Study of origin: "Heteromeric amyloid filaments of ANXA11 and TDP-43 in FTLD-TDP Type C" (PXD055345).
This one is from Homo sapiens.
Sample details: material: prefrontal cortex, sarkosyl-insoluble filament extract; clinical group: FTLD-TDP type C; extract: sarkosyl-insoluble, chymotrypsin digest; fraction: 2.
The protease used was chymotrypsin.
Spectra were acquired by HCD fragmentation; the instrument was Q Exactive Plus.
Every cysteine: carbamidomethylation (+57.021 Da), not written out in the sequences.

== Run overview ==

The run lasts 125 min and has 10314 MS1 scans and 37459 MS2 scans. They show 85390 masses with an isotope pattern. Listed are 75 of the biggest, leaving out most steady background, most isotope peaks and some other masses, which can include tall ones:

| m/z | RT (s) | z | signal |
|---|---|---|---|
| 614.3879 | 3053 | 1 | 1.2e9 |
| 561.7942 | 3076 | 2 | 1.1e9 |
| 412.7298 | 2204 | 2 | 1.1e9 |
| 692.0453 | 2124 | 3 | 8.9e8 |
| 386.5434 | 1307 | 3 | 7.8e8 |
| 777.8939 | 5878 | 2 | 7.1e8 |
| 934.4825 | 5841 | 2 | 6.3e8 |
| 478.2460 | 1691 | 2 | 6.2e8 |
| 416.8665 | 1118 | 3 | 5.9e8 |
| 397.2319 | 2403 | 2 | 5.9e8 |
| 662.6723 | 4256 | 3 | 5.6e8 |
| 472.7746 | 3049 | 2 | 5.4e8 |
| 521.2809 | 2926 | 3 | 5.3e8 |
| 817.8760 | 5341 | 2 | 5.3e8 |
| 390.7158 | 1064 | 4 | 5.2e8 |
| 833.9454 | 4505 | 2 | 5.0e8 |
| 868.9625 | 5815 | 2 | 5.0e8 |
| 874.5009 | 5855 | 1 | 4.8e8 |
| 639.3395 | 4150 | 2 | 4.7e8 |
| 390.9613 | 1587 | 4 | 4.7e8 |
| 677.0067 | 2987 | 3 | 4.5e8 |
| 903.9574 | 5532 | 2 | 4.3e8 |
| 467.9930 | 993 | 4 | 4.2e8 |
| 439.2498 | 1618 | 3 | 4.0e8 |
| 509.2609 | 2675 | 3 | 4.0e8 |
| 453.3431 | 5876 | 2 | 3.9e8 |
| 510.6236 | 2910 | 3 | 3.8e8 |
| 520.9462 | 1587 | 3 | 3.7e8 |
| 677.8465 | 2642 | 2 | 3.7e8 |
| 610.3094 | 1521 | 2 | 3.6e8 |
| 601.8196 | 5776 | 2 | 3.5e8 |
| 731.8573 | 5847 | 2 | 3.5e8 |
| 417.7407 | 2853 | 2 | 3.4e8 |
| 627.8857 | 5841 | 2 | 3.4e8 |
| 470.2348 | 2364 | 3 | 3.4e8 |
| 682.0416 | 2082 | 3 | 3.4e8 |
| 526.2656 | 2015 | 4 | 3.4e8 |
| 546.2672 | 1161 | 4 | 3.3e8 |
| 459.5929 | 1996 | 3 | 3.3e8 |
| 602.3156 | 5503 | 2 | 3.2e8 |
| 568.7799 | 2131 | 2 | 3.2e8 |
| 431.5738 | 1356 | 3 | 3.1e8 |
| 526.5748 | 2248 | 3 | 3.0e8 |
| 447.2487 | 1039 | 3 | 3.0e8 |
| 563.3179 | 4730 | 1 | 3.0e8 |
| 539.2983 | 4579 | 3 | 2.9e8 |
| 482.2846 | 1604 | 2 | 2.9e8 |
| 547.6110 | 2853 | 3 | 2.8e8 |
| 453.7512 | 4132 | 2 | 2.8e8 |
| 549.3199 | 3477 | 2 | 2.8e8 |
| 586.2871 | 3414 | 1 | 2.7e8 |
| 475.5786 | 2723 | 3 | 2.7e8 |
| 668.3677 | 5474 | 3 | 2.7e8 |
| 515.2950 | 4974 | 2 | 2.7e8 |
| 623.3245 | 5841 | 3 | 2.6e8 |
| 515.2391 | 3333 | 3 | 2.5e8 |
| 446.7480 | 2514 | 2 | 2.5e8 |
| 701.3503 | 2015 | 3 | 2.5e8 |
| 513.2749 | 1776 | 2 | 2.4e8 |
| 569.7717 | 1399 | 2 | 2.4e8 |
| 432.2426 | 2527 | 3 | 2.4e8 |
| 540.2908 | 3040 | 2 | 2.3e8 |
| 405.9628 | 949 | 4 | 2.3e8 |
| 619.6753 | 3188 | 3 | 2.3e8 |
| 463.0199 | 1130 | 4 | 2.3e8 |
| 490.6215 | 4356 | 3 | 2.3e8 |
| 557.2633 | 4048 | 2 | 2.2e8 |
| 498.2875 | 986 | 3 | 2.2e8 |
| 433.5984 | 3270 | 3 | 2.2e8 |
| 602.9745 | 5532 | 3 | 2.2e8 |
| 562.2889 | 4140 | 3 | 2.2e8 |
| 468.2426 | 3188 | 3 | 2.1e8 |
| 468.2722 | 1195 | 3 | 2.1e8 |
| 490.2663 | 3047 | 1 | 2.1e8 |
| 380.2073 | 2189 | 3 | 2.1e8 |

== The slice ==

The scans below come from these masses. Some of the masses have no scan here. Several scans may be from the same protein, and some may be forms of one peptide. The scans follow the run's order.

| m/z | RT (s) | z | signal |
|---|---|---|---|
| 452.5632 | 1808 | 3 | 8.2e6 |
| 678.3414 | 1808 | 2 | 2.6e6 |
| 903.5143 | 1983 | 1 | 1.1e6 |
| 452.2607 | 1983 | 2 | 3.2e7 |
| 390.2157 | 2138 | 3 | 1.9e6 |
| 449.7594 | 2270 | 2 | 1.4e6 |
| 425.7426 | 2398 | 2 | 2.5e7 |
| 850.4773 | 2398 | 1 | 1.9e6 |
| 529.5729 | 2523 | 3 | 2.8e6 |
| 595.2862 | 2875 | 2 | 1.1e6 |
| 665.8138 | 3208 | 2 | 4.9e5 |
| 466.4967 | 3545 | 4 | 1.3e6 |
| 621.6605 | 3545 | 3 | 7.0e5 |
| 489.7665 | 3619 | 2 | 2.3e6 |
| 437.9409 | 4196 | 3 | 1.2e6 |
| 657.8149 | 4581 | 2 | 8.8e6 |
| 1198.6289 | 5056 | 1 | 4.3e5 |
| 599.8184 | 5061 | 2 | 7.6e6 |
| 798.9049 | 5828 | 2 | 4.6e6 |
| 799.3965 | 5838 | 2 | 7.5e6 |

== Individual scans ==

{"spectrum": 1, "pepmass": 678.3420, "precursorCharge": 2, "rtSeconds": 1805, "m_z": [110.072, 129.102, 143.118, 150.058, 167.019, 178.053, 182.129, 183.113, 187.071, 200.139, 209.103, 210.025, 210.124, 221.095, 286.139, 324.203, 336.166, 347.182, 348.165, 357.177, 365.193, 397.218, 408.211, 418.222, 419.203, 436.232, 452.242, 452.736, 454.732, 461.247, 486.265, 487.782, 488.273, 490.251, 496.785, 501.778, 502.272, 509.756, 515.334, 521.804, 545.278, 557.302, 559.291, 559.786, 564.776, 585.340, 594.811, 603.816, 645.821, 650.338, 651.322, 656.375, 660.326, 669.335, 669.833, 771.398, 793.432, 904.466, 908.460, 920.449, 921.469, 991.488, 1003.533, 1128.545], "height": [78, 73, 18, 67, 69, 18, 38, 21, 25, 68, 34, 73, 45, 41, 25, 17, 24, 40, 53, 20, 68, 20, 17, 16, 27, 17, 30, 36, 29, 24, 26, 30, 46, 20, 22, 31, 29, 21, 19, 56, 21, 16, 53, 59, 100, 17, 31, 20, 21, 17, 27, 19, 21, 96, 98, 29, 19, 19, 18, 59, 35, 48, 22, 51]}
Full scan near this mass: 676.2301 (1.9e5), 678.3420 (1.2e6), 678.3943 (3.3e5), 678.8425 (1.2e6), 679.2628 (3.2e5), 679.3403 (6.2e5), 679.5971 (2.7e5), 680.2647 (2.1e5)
Interpretation: QVHAGSAKAAVDAM, probability 99%
Protein: Peroxisomal 2,4-dienoyl-CoA reductase [(3E)-enoyl-CoA-producing] (DECR2, Q9NUI1)
Assignments: y1 = 150.058 | y2 = 221.095 | y10 = 920.449 | y11 = 991.488 | y12 = 1128.545 | y12²⁺ = 564.776 | b3 = 365.193 | b4 = 436.232 | b7 = 651.322 | b10²⁺ = 461.247 | b13²⁺ = 603.816 | b2-H2O = 210.124 | b3-H2O = 347.182 | b3-NH3 = 348.165 | b4-H2O = 418.222 | b4-NH3 = 419.203 | b10-NH3 = 904.466 | b10-H2O²⁺ = 452.242 | b10-NH3²⁺ = 452.736 | b11-NH3 = 1003.533 | b11-H2O²⁺ = 501.778 | b11-NH3²⁺ = 502.272 | b12-H2O²⁺ = 559.291 | b12-NH3²⁺ = 559.786 | b13-H2O²⁺ = 594.811 | a2 = 200.139 | precursor-H2O²⁺ = 669.335 | precursor-NH3²⁺ = 669.833 | int(DA) = 187.071 | int(HA) = 209.103 | int(AVD) = 286.139 | int(AAVD) = 357.177 | Imm-H = 110.072

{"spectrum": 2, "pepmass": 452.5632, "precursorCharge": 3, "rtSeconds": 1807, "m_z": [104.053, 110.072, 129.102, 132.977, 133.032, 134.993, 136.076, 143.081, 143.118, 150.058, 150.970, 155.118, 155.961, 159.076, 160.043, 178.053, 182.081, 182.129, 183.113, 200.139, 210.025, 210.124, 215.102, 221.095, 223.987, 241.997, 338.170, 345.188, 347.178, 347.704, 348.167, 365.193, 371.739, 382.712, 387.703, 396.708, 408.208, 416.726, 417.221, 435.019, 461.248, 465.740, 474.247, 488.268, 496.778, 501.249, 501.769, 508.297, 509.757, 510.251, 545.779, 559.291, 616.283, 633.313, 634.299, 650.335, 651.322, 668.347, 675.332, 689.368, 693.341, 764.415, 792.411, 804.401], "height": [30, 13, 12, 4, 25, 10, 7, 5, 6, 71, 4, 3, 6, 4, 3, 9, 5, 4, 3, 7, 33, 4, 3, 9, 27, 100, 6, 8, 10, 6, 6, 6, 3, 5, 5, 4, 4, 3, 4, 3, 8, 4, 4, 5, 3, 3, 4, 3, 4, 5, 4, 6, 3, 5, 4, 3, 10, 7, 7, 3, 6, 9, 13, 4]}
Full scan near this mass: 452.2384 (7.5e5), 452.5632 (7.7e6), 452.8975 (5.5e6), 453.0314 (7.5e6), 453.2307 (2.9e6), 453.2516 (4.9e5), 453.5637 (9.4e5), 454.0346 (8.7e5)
Same neutral mass as scan 1, at another charge and at about the same time. The peaks in common include that scan's b3, b7, b10²⁺, y1 and y2.
Interpretation: QVHAGSAKAAVDAM, probability 90%
Protein: Peroxisomal 2,4-dienoyl-CoA reductase [(3E)-enoyl-CoA-producing] (DECR2, Q9NUI1)
Assignments: y1 = 150.058 | y2 = 221.095 | b3 = 365.193 | b7 = 651.322 | b10²⁺ = 461.248 | b2-H2O = 210.124 | b3-H2O = 347.178 | b3-NH3 = 348.167 | b7-H2O = 633.313 | b7-NH3 = 634.299 | b9-H2O²⁺ = 416.726 | b9-NH3²⁺ = 417.221 | b12-H2O²⁺ = 559.291 | a2 = 200.139 | Imm-M = 104.053 | Imm-H = 110.072

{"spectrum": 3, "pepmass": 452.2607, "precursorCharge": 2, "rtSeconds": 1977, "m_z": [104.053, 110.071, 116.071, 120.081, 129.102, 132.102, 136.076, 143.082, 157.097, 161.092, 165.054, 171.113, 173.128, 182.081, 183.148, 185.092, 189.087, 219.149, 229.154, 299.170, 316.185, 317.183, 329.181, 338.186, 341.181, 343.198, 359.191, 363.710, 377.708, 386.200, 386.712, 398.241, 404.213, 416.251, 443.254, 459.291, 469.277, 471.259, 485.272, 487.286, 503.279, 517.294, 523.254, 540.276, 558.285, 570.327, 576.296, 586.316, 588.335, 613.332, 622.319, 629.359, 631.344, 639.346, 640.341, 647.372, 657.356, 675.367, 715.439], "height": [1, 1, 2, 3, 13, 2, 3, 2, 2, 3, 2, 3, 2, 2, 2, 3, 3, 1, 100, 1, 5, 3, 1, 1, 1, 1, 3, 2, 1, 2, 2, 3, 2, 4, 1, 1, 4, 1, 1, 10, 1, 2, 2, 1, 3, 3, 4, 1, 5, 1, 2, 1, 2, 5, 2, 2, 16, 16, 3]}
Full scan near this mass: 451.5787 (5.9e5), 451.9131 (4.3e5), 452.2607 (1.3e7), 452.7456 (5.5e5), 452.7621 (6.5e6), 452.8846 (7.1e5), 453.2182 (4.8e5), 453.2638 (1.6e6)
Interpretation: STKVTASPL, probability 99%
Protein: Peroxisomal 2,4-dienoyl-CoA reductase [(3E)-enoyl-CoA-producing] (DECR2, Q9NUI1)
Assignments: y1 = 132.102 | y2 = 229.154 | y3 = 316.185 | y7 = 715.439 | b2 = 189.087 | b3 = 317.183 | b4 = 416.251 | b5 = 517.294 | b6 = 588.335 | b7 = 675.367 | b7²⁺ = 338.186 | b8²⁺ = 386.712 | b3-H2O = 299.170 | b4-H2O = 398.241 | b6-H2O = 570.327 | b7-H2O = 657.356 | b7-H2O²⁺ = 329.181 | b8-H2O²⁺ = 377.708 | a2 = 161.092 | a7 = 647.372 | precursor-H2O²⁺ = 443.254 | int(SP-CO) = 157.097 | int(SP) = 185.092 | int(VTAS) = 359.191

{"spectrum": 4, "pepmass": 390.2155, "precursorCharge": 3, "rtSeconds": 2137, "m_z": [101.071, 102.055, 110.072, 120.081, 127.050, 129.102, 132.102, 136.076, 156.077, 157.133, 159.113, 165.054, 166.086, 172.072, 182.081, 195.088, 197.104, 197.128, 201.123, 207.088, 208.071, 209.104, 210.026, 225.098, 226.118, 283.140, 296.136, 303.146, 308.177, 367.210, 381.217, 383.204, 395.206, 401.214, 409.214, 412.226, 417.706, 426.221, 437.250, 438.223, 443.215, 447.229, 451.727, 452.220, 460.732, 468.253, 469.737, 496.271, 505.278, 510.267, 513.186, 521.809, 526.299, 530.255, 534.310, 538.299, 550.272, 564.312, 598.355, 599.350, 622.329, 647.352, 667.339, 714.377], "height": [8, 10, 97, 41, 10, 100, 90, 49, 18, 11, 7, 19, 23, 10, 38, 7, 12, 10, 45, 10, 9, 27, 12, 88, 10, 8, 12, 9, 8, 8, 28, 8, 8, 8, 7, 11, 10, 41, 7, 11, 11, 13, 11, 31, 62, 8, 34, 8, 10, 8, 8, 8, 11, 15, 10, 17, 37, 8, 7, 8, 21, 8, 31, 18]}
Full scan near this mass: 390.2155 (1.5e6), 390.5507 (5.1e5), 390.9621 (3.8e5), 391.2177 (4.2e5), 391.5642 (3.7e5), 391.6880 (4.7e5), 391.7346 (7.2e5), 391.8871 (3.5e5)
Interpretation: GNKTEIAHSVL, probability 99%
Protein: Peroxisomal 2,4-dienoyl-CoA reductase [(3E)-enoyl-CoA-producing] (DECR2, Q9NUI1)
Assignments: y1 = 132.102 | y5 = 526.299 | b2 = 172.072 | b4 = 401.214 | b5 = 530.255 | b7 = 714.377 | b8²⁺ = 426.221 | b9²⁺ = 469.737 | y4-H2O = 437.250 | b3-NH3 = 283.140 | b4-H2O = 383.204 | b8-NH3²⁺ = 417.706 | b9-H2O²⁺ = 460.732 | b10-H2O²⁺ = 510.267 | int(AHS) = 296.136 | int(AHSV) = 395.206 | Imm-E = 102.055 | Imm-H = 110.072

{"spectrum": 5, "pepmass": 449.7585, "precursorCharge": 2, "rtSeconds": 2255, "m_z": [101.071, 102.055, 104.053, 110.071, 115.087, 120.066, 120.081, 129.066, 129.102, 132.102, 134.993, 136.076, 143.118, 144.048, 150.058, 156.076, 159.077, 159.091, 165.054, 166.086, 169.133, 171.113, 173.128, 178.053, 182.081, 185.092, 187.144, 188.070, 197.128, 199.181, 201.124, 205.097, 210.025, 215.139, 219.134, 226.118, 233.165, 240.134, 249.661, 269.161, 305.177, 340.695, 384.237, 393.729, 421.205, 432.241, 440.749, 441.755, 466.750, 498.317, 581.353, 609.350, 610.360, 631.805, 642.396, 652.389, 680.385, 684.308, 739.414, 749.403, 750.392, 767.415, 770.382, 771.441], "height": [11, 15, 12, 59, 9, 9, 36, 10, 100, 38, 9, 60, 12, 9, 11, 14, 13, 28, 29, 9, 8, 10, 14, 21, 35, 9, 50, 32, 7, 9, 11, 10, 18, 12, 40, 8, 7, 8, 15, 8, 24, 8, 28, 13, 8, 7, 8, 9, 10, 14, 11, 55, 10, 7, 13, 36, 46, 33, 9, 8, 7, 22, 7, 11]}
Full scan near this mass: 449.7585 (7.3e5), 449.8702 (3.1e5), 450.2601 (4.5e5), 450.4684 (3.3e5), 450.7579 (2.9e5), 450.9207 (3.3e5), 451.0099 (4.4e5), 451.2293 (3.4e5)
Interpretation: RLGGPQASL, probability 99%
Protein: Peroxisomal 2,4-dienoyl-CoA reductase [(3E)-enoyl-CoA-producing] (DECR2, Q9NUI1)
Assignments: y1 = 132.102 | y2 = 219.134 | b4 = 384.237 | b6 = 609.350 | b6²⁺ = 305.177 | b7 = 680.385 | b7²⁺ = 340.695 | b8 = 767.415 | y2-H2O = 201.124 | b8-H2O = 749.403 | b8-NH3 = 750.392 | a6 = 581.353 | a7 = 652.389 | precursor-H2O²⁺ = 440.749 | Imm-Q = 101.071

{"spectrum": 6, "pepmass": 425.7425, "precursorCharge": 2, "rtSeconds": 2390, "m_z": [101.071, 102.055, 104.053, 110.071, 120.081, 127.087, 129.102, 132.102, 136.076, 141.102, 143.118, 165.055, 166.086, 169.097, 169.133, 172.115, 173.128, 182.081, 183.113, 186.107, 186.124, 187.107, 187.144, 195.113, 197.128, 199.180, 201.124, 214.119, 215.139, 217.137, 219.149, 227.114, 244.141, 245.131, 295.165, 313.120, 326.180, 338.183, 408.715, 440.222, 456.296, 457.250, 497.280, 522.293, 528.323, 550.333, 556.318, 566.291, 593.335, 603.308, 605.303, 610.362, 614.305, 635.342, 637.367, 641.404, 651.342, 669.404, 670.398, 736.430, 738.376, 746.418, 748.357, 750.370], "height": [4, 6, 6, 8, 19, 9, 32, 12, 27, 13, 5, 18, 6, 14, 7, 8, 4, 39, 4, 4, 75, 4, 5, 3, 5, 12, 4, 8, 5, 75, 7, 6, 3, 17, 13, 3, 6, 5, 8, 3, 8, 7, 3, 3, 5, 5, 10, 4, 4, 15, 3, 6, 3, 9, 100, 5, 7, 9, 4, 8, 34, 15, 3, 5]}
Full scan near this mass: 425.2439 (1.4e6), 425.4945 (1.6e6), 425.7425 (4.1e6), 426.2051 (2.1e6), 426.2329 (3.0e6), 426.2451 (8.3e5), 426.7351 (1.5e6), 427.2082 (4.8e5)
Interpretation: NVSRVLY, probability 99%
Protein: Peroxisomal 2,4-dienoyl-CoA reductase [(3E)-enoyl-CoA-producing] (DECR2, Q9NUI1)
Assignments: y1 = 182.081 | y2 = 295.165 | y4 = 550.333 | y5 = 637.367 | y6 = 736.430 | b2 = 214.119 | b4 = 457.250 | b5 = 556.318 | b6 = 669.404 | b4-NH3 = 440.222 | a2 = 186.124 | a5 = 528.323 | a6 = 641.404 | Imm-Y = 136.076

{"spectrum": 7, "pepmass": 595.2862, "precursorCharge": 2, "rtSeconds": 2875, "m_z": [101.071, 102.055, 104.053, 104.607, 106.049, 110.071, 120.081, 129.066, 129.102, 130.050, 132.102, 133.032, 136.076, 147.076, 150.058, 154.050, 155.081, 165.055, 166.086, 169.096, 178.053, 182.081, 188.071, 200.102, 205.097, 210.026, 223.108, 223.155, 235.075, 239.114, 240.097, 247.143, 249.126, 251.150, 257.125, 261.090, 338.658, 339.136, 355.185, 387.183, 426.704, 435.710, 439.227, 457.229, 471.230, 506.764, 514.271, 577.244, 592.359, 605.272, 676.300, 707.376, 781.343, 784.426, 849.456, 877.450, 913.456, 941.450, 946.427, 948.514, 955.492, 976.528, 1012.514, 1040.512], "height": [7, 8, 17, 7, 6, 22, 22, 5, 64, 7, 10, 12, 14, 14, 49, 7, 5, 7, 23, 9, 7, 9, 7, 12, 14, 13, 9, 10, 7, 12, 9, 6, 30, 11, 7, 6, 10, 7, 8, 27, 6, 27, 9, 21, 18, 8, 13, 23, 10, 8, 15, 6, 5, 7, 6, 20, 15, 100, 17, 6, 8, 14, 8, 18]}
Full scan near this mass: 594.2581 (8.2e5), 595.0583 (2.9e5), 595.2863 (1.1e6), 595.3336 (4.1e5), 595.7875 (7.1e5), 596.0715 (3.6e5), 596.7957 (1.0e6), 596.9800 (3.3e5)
Interpretation: SM[Oxidation]DVRAPPAVM, probability 99%
Protein: Peroxisomal 2,4-dienoyl-CoA reductase [(3E)-enoyl-CoA-producing] (DECR2, Q9NUI1)
Assignments: y1 = 150.058 | y2 = 249.126 | y5 = 514.271 | y9 = 955.492 | b2 = 235.075 | b5 = 605.272 | b6 = 676.300 | b6²⁺ = 338.658 | b7²⁺ = 387.183 | b8²⁺ = 435.710 | b9 = 941.450 | b9²⁺ = 471.230 | b10 = 1040.512 | b8-H2O²⁺ = 426.704 | b9-CH4SO = 877.450 | a9 = 913.456 | Imm-M = 104.053

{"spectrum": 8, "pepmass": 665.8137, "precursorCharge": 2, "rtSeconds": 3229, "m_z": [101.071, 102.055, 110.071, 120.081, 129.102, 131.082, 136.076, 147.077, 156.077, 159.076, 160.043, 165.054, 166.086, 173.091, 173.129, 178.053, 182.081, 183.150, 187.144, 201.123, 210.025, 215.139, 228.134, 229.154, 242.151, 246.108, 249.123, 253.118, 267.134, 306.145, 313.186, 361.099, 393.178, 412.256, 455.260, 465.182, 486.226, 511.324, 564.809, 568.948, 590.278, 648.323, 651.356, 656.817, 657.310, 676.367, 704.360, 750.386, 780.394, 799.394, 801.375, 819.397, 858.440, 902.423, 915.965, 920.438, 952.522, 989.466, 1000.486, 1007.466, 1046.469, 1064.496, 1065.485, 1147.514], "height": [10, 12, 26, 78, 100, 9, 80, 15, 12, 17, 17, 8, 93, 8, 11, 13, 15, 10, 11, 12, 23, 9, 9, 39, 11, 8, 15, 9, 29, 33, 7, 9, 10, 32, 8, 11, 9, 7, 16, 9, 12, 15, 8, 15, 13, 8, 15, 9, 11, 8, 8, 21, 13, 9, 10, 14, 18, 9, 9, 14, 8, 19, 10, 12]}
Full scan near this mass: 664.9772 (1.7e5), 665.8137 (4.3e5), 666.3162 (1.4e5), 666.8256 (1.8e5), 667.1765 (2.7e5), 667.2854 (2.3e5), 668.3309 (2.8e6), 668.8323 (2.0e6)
Interpretation: KTVM[Oxidation]DIDTSGTF, probability 99%
Protein: Peroxisomal 2,4-dienoyl-CoA reductase [(3E)-enoyl-CoA-producing] (DECR2, Q9NUI1)
Assignments: y1 = 166.086 | y2 = 267.134 | b6 = 704.360 | b7 = 819.397 | b8 = 920.438 | b9 = 1007.466 | b10 = 1064.496 | y2-H2O = 249.123 | y3-H2O = 306.145 | y4-H2O = 393.178 | b4-CH4SO = 412.256 | b7-H2O = 801.375 | b8-H2O = 902.423 | b9-H2O = 989.466 | b10-H2O = 1046.469 | b11-H2O = 1147.514 | a6 = 676.367 | precursor-H2O²⁺ = 656.817 | precursor-NH3²⁺ = 657.310 | int(TSG) = 246.108 | Imm-F = 120.081

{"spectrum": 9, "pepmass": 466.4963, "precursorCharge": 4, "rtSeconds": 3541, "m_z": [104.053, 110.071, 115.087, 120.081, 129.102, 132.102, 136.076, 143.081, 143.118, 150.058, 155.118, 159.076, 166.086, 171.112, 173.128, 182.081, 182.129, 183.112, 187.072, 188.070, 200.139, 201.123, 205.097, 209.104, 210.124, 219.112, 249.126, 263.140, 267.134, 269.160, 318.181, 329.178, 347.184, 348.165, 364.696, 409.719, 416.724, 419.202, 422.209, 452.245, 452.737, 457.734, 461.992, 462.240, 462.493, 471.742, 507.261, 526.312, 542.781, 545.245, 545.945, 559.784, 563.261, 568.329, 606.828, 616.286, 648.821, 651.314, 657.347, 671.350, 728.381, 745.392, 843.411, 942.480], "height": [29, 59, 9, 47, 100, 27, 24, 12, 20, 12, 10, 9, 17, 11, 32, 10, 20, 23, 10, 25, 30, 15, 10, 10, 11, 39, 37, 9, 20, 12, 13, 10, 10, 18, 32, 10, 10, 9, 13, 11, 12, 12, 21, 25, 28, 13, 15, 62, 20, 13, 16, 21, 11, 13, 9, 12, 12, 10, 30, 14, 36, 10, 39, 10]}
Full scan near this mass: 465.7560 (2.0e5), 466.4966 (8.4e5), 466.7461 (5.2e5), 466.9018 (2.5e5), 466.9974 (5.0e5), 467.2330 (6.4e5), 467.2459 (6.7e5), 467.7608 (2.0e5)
Relative to scan 1, the neutral mass is about 507.29 Da heavier. Shared peaks include that scan's b7. Shifted by that mass: that scan's y1 to 657.347 (y5 here), y2 to 728.381 (y6 here).
Interpretation: QVHAGSAKAAVDAMTRHL, probability 99%
Protein: Peroxisomal 2,4-dienoyl-CoA reductase [(3E)-enoyl-CoA-producing] (DECR2, Q9NUI1)
Assignments: y1 = 132.102 | y2 = 269.160 | y4 = 526.312 | y5 = 657.347 | y5²⁺ = 329.178 | y6 = 728.381 | y6²⁺ = 364.696 | y7 = 843.411 | y7²⁺ = 422.209 | y8 = 942.480 | y8²⁺ = 471.742 | y9²⁺ = 507.261 | y10²⁺ = 542.781 | y11²⁺ = 606.828 | y16³⁺ = 545.945 | b7 = 651.314 | b2-H2O = 210.124 | b3-H2O = 347.184 | b3-NH3 = 348.165 | b4-NH3 = 419.202 | b6-NH3 = 563.261 | b9-H2O²⁺ = 416.724 | b10-H2O²⁺ = 452.245 | b10-NH3²⁺ = 452.737 | b12-NH3²⁺ = 559.784 | a2 = 200.139 | precursor-H2O⁴⁺ = 461.992 | precursor-NH3⁴⁺ = 462.240 | int(AA-CO) = 115.087 | int(AA) = 143.081 | int(AV-CO) = 143.118 | int(SA) = 159.076 | int(AV) = 171.112 | int(DA) = 187.072 | int(HA) = 209.104 | Imm-M = 104.053 | Imm-H = 110.071 | precursor-NH3⁴⁺ iso1 = 462.493

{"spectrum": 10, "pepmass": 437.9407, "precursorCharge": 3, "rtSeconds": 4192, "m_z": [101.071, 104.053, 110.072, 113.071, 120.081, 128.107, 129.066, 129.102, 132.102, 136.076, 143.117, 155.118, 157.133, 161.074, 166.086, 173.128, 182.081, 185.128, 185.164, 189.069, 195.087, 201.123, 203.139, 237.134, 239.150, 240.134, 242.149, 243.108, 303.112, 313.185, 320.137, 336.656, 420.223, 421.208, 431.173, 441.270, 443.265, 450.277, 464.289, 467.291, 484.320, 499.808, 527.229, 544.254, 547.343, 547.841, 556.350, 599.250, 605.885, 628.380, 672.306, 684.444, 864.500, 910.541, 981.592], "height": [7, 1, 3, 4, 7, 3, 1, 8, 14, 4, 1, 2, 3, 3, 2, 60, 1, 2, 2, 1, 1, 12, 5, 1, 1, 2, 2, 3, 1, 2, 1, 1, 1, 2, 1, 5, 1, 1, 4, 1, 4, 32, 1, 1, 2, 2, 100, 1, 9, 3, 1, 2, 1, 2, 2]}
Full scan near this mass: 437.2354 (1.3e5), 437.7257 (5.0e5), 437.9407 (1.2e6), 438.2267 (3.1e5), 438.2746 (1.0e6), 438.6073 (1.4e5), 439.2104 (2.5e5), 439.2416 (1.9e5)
Interpretation: TVIASRSLPRVL, probability 99%
Protein: Peroxisomal 2,4-dienoyl-CoA reductase [(3E)-enoyl-CoA-producing] (DECR2, Q9NUI1)
Assignments: y1 = 132.102 | y4 = 484.320 | y6 = 684.444 | y8²⁺ = 464.289 | y9²⁺ = 499.808 | y10²⁺ = 556.350 | y11²⁺ = 605.885 | b2 = 201.123 | b6 = 628.380 | y8-NH3 = 910.541 | y10-H2O²⁺ = 547.343 | y10-NH3²⁺ = 547.841 | a2 = 173.128 | int(IA-CO) = 157.133 | int(IA) = 185.128

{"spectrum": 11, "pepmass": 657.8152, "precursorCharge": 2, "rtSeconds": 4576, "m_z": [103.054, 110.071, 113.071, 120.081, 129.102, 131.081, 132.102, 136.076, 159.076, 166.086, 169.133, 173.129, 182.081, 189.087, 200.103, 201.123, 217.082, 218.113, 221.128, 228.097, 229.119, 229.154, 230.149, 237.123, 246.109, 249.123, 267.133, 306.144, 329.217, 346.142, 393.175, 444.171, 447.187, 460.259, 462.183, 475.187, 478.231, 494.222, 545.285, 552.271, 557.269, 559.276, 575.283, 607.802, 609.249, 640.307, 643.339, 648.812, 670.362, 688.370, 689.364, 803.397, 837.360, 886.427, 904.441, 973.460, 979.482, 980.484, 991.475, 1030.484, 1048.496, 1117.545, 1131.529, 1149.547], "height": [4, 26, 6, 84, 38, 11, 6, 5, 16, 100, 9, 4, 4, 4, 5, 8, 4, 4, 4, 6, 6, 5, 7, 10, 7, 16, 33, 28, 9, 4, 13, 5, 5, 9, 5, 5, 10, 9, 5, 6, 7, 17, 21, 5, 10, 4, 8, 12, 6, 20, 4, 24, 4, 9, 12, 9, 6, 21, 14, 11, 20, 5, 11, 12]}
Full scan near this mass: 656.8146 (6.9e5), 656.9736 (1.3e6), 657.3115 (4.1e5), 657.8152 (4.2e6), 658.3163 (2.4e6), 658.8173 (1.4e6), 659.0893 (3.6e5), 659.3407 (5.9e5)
Relative to scan 8, this peptide measures about 16.00 Da lighter. Recurring here: scan 8's y1 and y2. Moved by the same mass: that scan's b6 to 688.370, b7 to 803.397, b8 to 904.441, b9 to 991.475, b10 to 1048.496.
Interpretation: KTVMDIDTSGTF, probability 99%
Protein: Peroxisomal 2,4-dienoyl-CoA reductase [(3E)-enoyl-CoA-producing] (DECR2, Q9NUI1)
Assignments: y1 = 166.086 | y2 = 267.133 | b2 = 230.149 | b3 = 329.217 | b4 = 460.259 | b5 = 575.283 | b6 = 688.370 | b7 = 803.397 | b8 = 904.441 | b9 = 991.475 | b10 = 1048.496 | b11 = 1149.547 | y2-H2O = 249.123 | y3-H2O = 306.144 | y4-H2O = 393.175 | y5-H2O = 494.222 | y6-H2O = 609.249 | y8-H2O = 837.360 | b5-H2O = 557.269 | b6-H2O = 670.362 | b8-H2O = 886.427 | b9-H2O = 973.460 | b10-H2O = 1030.484 | b11-H2O = 1131.529 | precursor-H2O²⁺ = 648.812 | int(GT-CO) = 131.081 | int(GT) = 159.076 | int(TV-CO) = 173.129 | int(TS) = 189.087 | int(TV) = 201.123 | int(DT) = 217.082 | int(TSG-H2O) = 228.097 | int(DI) = 229.119 | int(TSG) = 246.109 | int(VMD) = 346.142 | int(TVMD) = 447.187 | int(MDID) = 475.187 | Imm-F = 120.081

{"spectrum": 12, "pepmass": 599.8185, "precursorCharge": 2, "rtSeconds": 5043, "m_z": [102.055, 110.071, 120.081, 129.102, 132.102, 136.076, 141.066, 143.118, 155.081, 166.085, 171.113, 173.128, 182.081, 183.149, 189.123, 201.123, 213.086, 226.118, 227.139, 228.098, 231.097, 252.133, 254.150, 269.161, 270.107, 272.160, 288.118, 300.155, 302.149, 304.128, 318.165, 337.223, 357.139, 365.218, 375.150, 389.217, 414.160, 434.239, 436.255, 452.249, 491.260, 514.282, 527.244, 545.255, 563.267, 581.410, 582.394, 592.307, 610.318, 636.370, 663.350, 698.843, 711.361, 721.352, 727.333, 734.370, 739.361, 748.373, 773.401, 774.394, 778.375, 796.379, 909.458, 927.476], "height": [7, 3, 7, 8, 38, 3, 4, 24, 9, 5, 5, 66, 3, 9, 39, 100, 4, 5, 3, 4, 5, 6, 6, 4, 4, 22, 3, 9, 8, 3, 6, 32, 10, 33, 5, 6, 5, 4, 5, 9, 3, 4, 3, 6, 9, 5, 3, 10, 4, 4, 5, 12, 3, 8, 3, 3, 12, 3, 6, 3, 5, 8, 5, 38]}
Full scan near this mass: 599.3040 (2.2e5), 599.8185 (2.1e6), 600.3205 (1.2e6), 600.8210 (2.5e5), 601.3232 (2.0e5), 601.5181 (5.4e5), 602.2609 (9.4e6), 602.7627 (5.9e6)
Interpretation: SLAPGPISGTEGL, probability 99%
Protein: Peroxisomal 2,4-dienoyl-CoA reductase [(3E)-enoyl-CoA-producing] (DECR2, Q9NUI1)
Assignments: y1 = 132.102 | y2 = 189.123 | y3 = 318.165 | y6 = 563.267 | y8 = 773.401 | y10 = 927.476 | b2 = 201.123 | b3 = 272.160 | b7 = 636.370 | y2-H2O = 171.113 | y3-H2O = 300.155 | y6-H2O = 545.255 | y10-H2O = 909.458 | b3-H2O = 254.150 | a2 = 173.128 | int(PG) = 155.081 | int(TE-H2O) = 213.086 | int(APG) = 226.118 | int(TE) = 231.097 | int(PGP) = 252.133 | int(GTE-H2O) = 270.107 | int(GTE) = 288.118 | int(PGPI) = 365.218 | int(SGTE) = 375.150 | int(PGPIS) = 452.249 | Imm-E = 102.055

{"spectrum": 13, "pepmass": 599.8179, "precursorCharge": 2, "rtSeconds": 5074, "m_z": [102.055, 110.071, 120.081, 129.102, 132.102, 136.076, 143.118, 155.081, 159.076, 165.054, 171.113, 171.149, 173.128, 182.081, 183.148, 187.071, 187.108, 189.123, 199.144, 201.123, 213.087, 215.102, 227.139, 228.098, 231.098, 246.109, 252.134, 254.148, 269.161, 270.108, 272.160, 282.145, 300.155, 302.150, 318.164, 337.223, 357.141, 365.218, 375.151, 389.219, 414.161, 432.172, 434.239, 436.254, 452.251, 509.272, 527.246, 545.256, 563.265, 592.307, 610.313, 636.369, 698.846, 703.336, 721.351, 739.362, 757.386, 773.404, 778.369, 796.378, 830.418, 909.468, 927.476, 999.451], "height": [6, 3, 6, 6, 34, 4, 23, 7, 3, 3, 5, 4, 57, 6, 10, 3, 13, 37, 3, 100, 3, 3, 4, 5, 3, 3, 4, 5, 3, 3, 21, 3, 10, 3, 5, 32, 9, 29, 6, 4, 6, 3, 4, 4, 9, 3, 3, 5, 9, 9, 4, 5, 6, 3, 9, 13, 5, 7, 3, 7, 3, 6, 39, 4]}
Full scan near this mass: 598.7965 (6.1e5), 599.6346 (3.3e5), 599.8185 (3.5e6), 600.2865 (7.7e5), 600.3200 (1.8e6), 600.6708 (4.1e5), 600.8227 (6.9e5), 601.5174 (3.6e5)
The same precursor as scan 12. Shared peaks include that scan's b3, b7, y1, y2, y3, y6, y8 and y10.
Interpretation: SLAPGPISGTEGL, probability 99%
Protein: Peroxisomal 2,4-dienoyl-CoA reductase [(3E)-enoyl-CoA-producing] (DECR2, Q9NUI1)
Assignments: y1 = 132.102 | y2 = 189.123 | y3 = 318.164 | y6 = 563.265 | y8 = 773.404 | y9 = 830.418 | y10 = 927.476 | b2 = 201.123 | b3 = 272.160 | b7 = 636.369 | y2-H2O = 171.113 | y3-H2O = 300.155 | y6-H2O = 545.256 | y10-H2O = 909.468 | b3-H2O = 254.148 | a2 = 173.128 | int(PG) = 155.081 | int(GT) = 159.076 | int(EG) = 187.071 | int(TE-H2O) = 213.087 | int(SGT-H2O) = 228.098 | int(TE) = 231.098 | int(SGT) = 246.109 | int(PGP) = 252.134 | int(PGPI) = 365.218 | int(SGTE) = 375.151 | int(PGPIS) = 452.251 | int(PGPISG) = 509.272 | Imm-E = 102.055

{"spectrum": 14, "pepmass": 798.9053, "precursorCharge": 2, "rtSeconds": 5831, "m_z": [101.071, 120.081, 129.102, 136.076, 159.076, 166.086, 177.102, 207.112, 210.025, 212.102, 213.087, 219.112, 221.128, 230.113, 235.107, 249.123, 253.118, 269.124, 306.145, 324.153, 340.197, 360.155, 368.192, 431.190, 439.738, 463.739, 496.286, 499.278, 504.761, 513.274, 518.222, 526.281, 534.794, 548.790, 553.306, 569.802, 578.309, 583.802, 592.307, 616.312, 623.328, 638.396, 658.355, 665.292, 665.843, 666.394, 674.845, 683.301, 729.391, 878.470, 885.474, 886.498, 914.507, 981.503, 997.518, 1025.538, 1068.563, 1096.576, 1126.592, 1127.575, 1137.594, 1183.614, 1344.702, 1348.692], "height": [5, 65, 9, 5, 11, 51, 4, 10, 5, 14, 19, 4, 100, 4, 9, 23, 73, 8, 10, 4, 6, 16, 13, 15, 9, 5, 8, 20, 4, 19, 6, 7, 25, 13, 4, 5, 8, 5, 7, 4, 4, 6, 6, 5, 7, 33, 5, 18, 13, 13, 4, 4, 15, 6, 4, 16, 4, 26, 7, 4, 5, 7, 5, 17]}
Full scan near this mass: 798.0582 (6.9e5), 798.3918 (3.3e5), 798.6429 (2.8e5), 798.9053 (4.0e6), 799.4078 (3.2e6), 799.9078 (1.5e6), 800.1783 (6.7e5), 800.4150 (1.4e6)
Interpretation: TFPNGVKGLPDFASF, probability 99%
Protein: Peroxisomal 2,4-dienoyl-CoA reductase [(3E)-enoyl-CoA-producing] (DECR2, Q9NUI1)
Assignments: y1 = 166.086 | y2 = 253.118 | y3 = 324.153 | y6 = 683.301 | y9 = 981.503 | y11 = 1137.594 | y13 = 1348.692 | y13²⁺ = 674.845 | b2 = 249.123 | b6 = 616.312 | b9 = 914.507 | b11 = 1126.592 | b13 = 1344.702 | y2-H2O = 235.107 | y3-H2O = 306.145 | y6-H2O = 665.292 | y13-H2O²⁺ = 665.843 | a2 = 221.128 | int(AS) = 159.076 | int(PN) = 212.102 | int(PD) = 213.087 | int(FA) = 219.112 | int(PNG) = 269.124 | int(PDF) = 360.155 | int(PNGV) = 368.192 | int(PDFA) = 431.190 | int(PNGVK) = 496.286 | int(PDFAS) = 518.222 | int(PNGVKG) = 553.306 | Imm-F = 120.081

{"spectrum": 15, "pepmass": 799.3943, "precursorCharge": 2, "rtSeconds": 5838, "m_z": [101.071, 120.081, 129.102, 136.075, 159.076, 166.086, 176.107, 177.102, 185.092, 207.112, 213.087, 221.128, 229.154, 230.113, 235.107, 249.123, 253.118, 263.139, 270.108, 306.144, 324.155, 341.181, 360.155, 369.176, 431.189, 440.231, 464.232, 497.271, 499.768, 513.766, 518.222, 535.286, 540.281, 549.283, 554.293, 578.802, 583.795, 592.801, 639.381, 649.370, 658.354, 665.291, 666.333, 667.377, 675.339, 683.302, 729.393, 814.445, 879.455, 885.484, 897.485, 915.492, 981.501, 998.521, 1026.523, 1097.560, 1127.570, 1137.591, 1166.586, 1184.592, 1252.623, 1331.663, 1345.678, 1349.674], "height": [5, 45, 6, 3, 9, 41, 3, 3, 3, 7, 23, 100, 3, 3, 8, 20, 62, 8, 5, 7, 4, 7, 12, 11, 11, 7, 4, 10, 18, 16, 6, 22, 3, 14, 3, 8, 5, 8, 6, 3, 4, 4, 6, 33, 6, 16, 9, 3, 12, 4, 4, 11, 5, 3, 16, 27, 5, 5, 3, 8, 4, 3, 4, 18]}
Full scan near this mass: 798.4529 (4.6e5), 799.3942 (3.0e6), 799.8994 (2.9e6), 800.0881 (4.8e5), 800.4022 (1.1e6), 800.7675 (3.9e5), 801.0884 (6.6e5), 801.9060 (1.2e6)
Against scan 14, the neutral mass is about 0.98 Da heavier. The peaks in common include that scan's b2, y1, y2, y3, y6, y9 and y11. Shifted by that mass, divided by the ion's charge: scan 14's b9 to 915.492, b11 to 1127.570, b13 to 1345.678, y13 to 1349.674, y13²⁺ to 675.339.
Interpretation: TFPN[Deamidated]GVKGLPDFASF, probability 99%
Protein: Peroxisomal 2,4-dienoyl-CoA reductase [(3E)-enoyl-CoA-producing] (DECR2, Q9NUI1)
Assignments: y1 = 166.086 | y2 = 253.118 | y3 = 324.155 | y6 = 683.302 | y9 = 981.501 | y11 = 1137.591 | y12 = 1252.623 | y13 = 1349.674 | y13²⁺ = 675.339 | b2 = 249.123 | b5 = 518.222 | b9 = 915.492 | b11 = 1127.570 | b13 = 1345.678 | y2-H2O = 235.107 | y3-H2O = 306.144 | y6-H2O = 665.291 | y13-H2O = 1331.663 | y13-H2O²⁺ = 666.333 | b9-H2O = 897.485 | a2 = 221.128 | int(AS) = 159.076 | int(PN[Deamidated]-CO) = 185.092 | int(PN[Deamidated]) = 213.087 | int(PN[Deamidated]G) = 270.108 | int(FPN[Deamidated]) = 360.155 | int(PN[Deamidated]GV) = 369.176 | int(PDFA) = 431.189 | int(PN[Deamidated]GVK) = 497.271 | int(PN[Deamidated]GVKG) = 554.293 | Imm-F = 120.081

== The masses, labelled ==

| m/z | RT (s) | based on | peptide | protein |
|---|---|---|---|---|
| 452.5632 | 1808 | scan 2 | QVHAGSAKAAVDAM | DECR2 |
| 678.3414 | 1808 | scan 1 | QVHAGSAKAAVDAM | DECR2 |
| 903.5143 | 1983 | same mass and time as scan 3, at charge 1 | STKVTASPL | DECR2 |
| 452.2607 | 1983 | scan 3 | STKVTASPL | DECR2 |
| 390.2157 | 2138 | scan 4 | GNKTEIAHSVL | DECR2 |
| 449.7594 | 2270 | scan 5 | RLGGPQASL | DECR2 |
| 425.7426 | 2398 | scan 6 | NVSRVLY | DECR2 |
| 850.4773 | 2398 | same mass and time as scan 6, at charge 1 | NVSRVLY | DECR2 |
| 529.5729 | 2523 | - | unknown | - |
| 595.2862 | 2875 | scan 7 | SM[Oxidation]DVRAPPAVM | DECR2 |
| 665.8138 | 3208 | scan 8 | KTVM[Oxidation]DIDTSGTF | DECR2 |
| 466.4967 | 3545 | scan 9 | QVHAGSAKAAVDAMTRHL | DECR2 |
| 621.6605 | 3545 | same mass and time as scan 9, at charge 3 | QVHAGSAKAAVDAMTRHL | DECR2 |
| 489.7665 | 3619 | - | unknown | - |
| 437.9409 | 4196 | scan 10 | TVIASRSLPRVL | DECR2 |
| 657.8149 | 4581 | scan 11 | KTVMDIDTSGTF | DECR2 |
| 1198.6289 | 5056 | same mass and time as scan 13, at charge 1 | SLAPGPISGTEGL | DECR2 |
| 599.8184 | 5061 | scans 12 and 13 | SLAPGPISGTEGL | DECR2 |
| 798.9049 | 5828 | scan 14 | TFPNGVKGLPDFASF | DECR2 |
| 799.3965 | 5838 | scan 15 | TFPN[Deamidated]GVKGLPDFASF | DECR2 |

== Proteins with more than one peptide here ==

- Scans 1, 2, 3, 4, 5, 6, 7, 8, 9, 10, 11, 12, 13, 14 and 15: 11 peptides of Peroxisomal 2,4-dienoyl-CoA reductase [(3E)-enoyl-CoA-producing] (DECR2, Q9NUI1). These scans cover residues 55-66, 84-94, 131-149, 175-192, 205-217, 219-236, 240-250 and 274-288 of its 292 residues.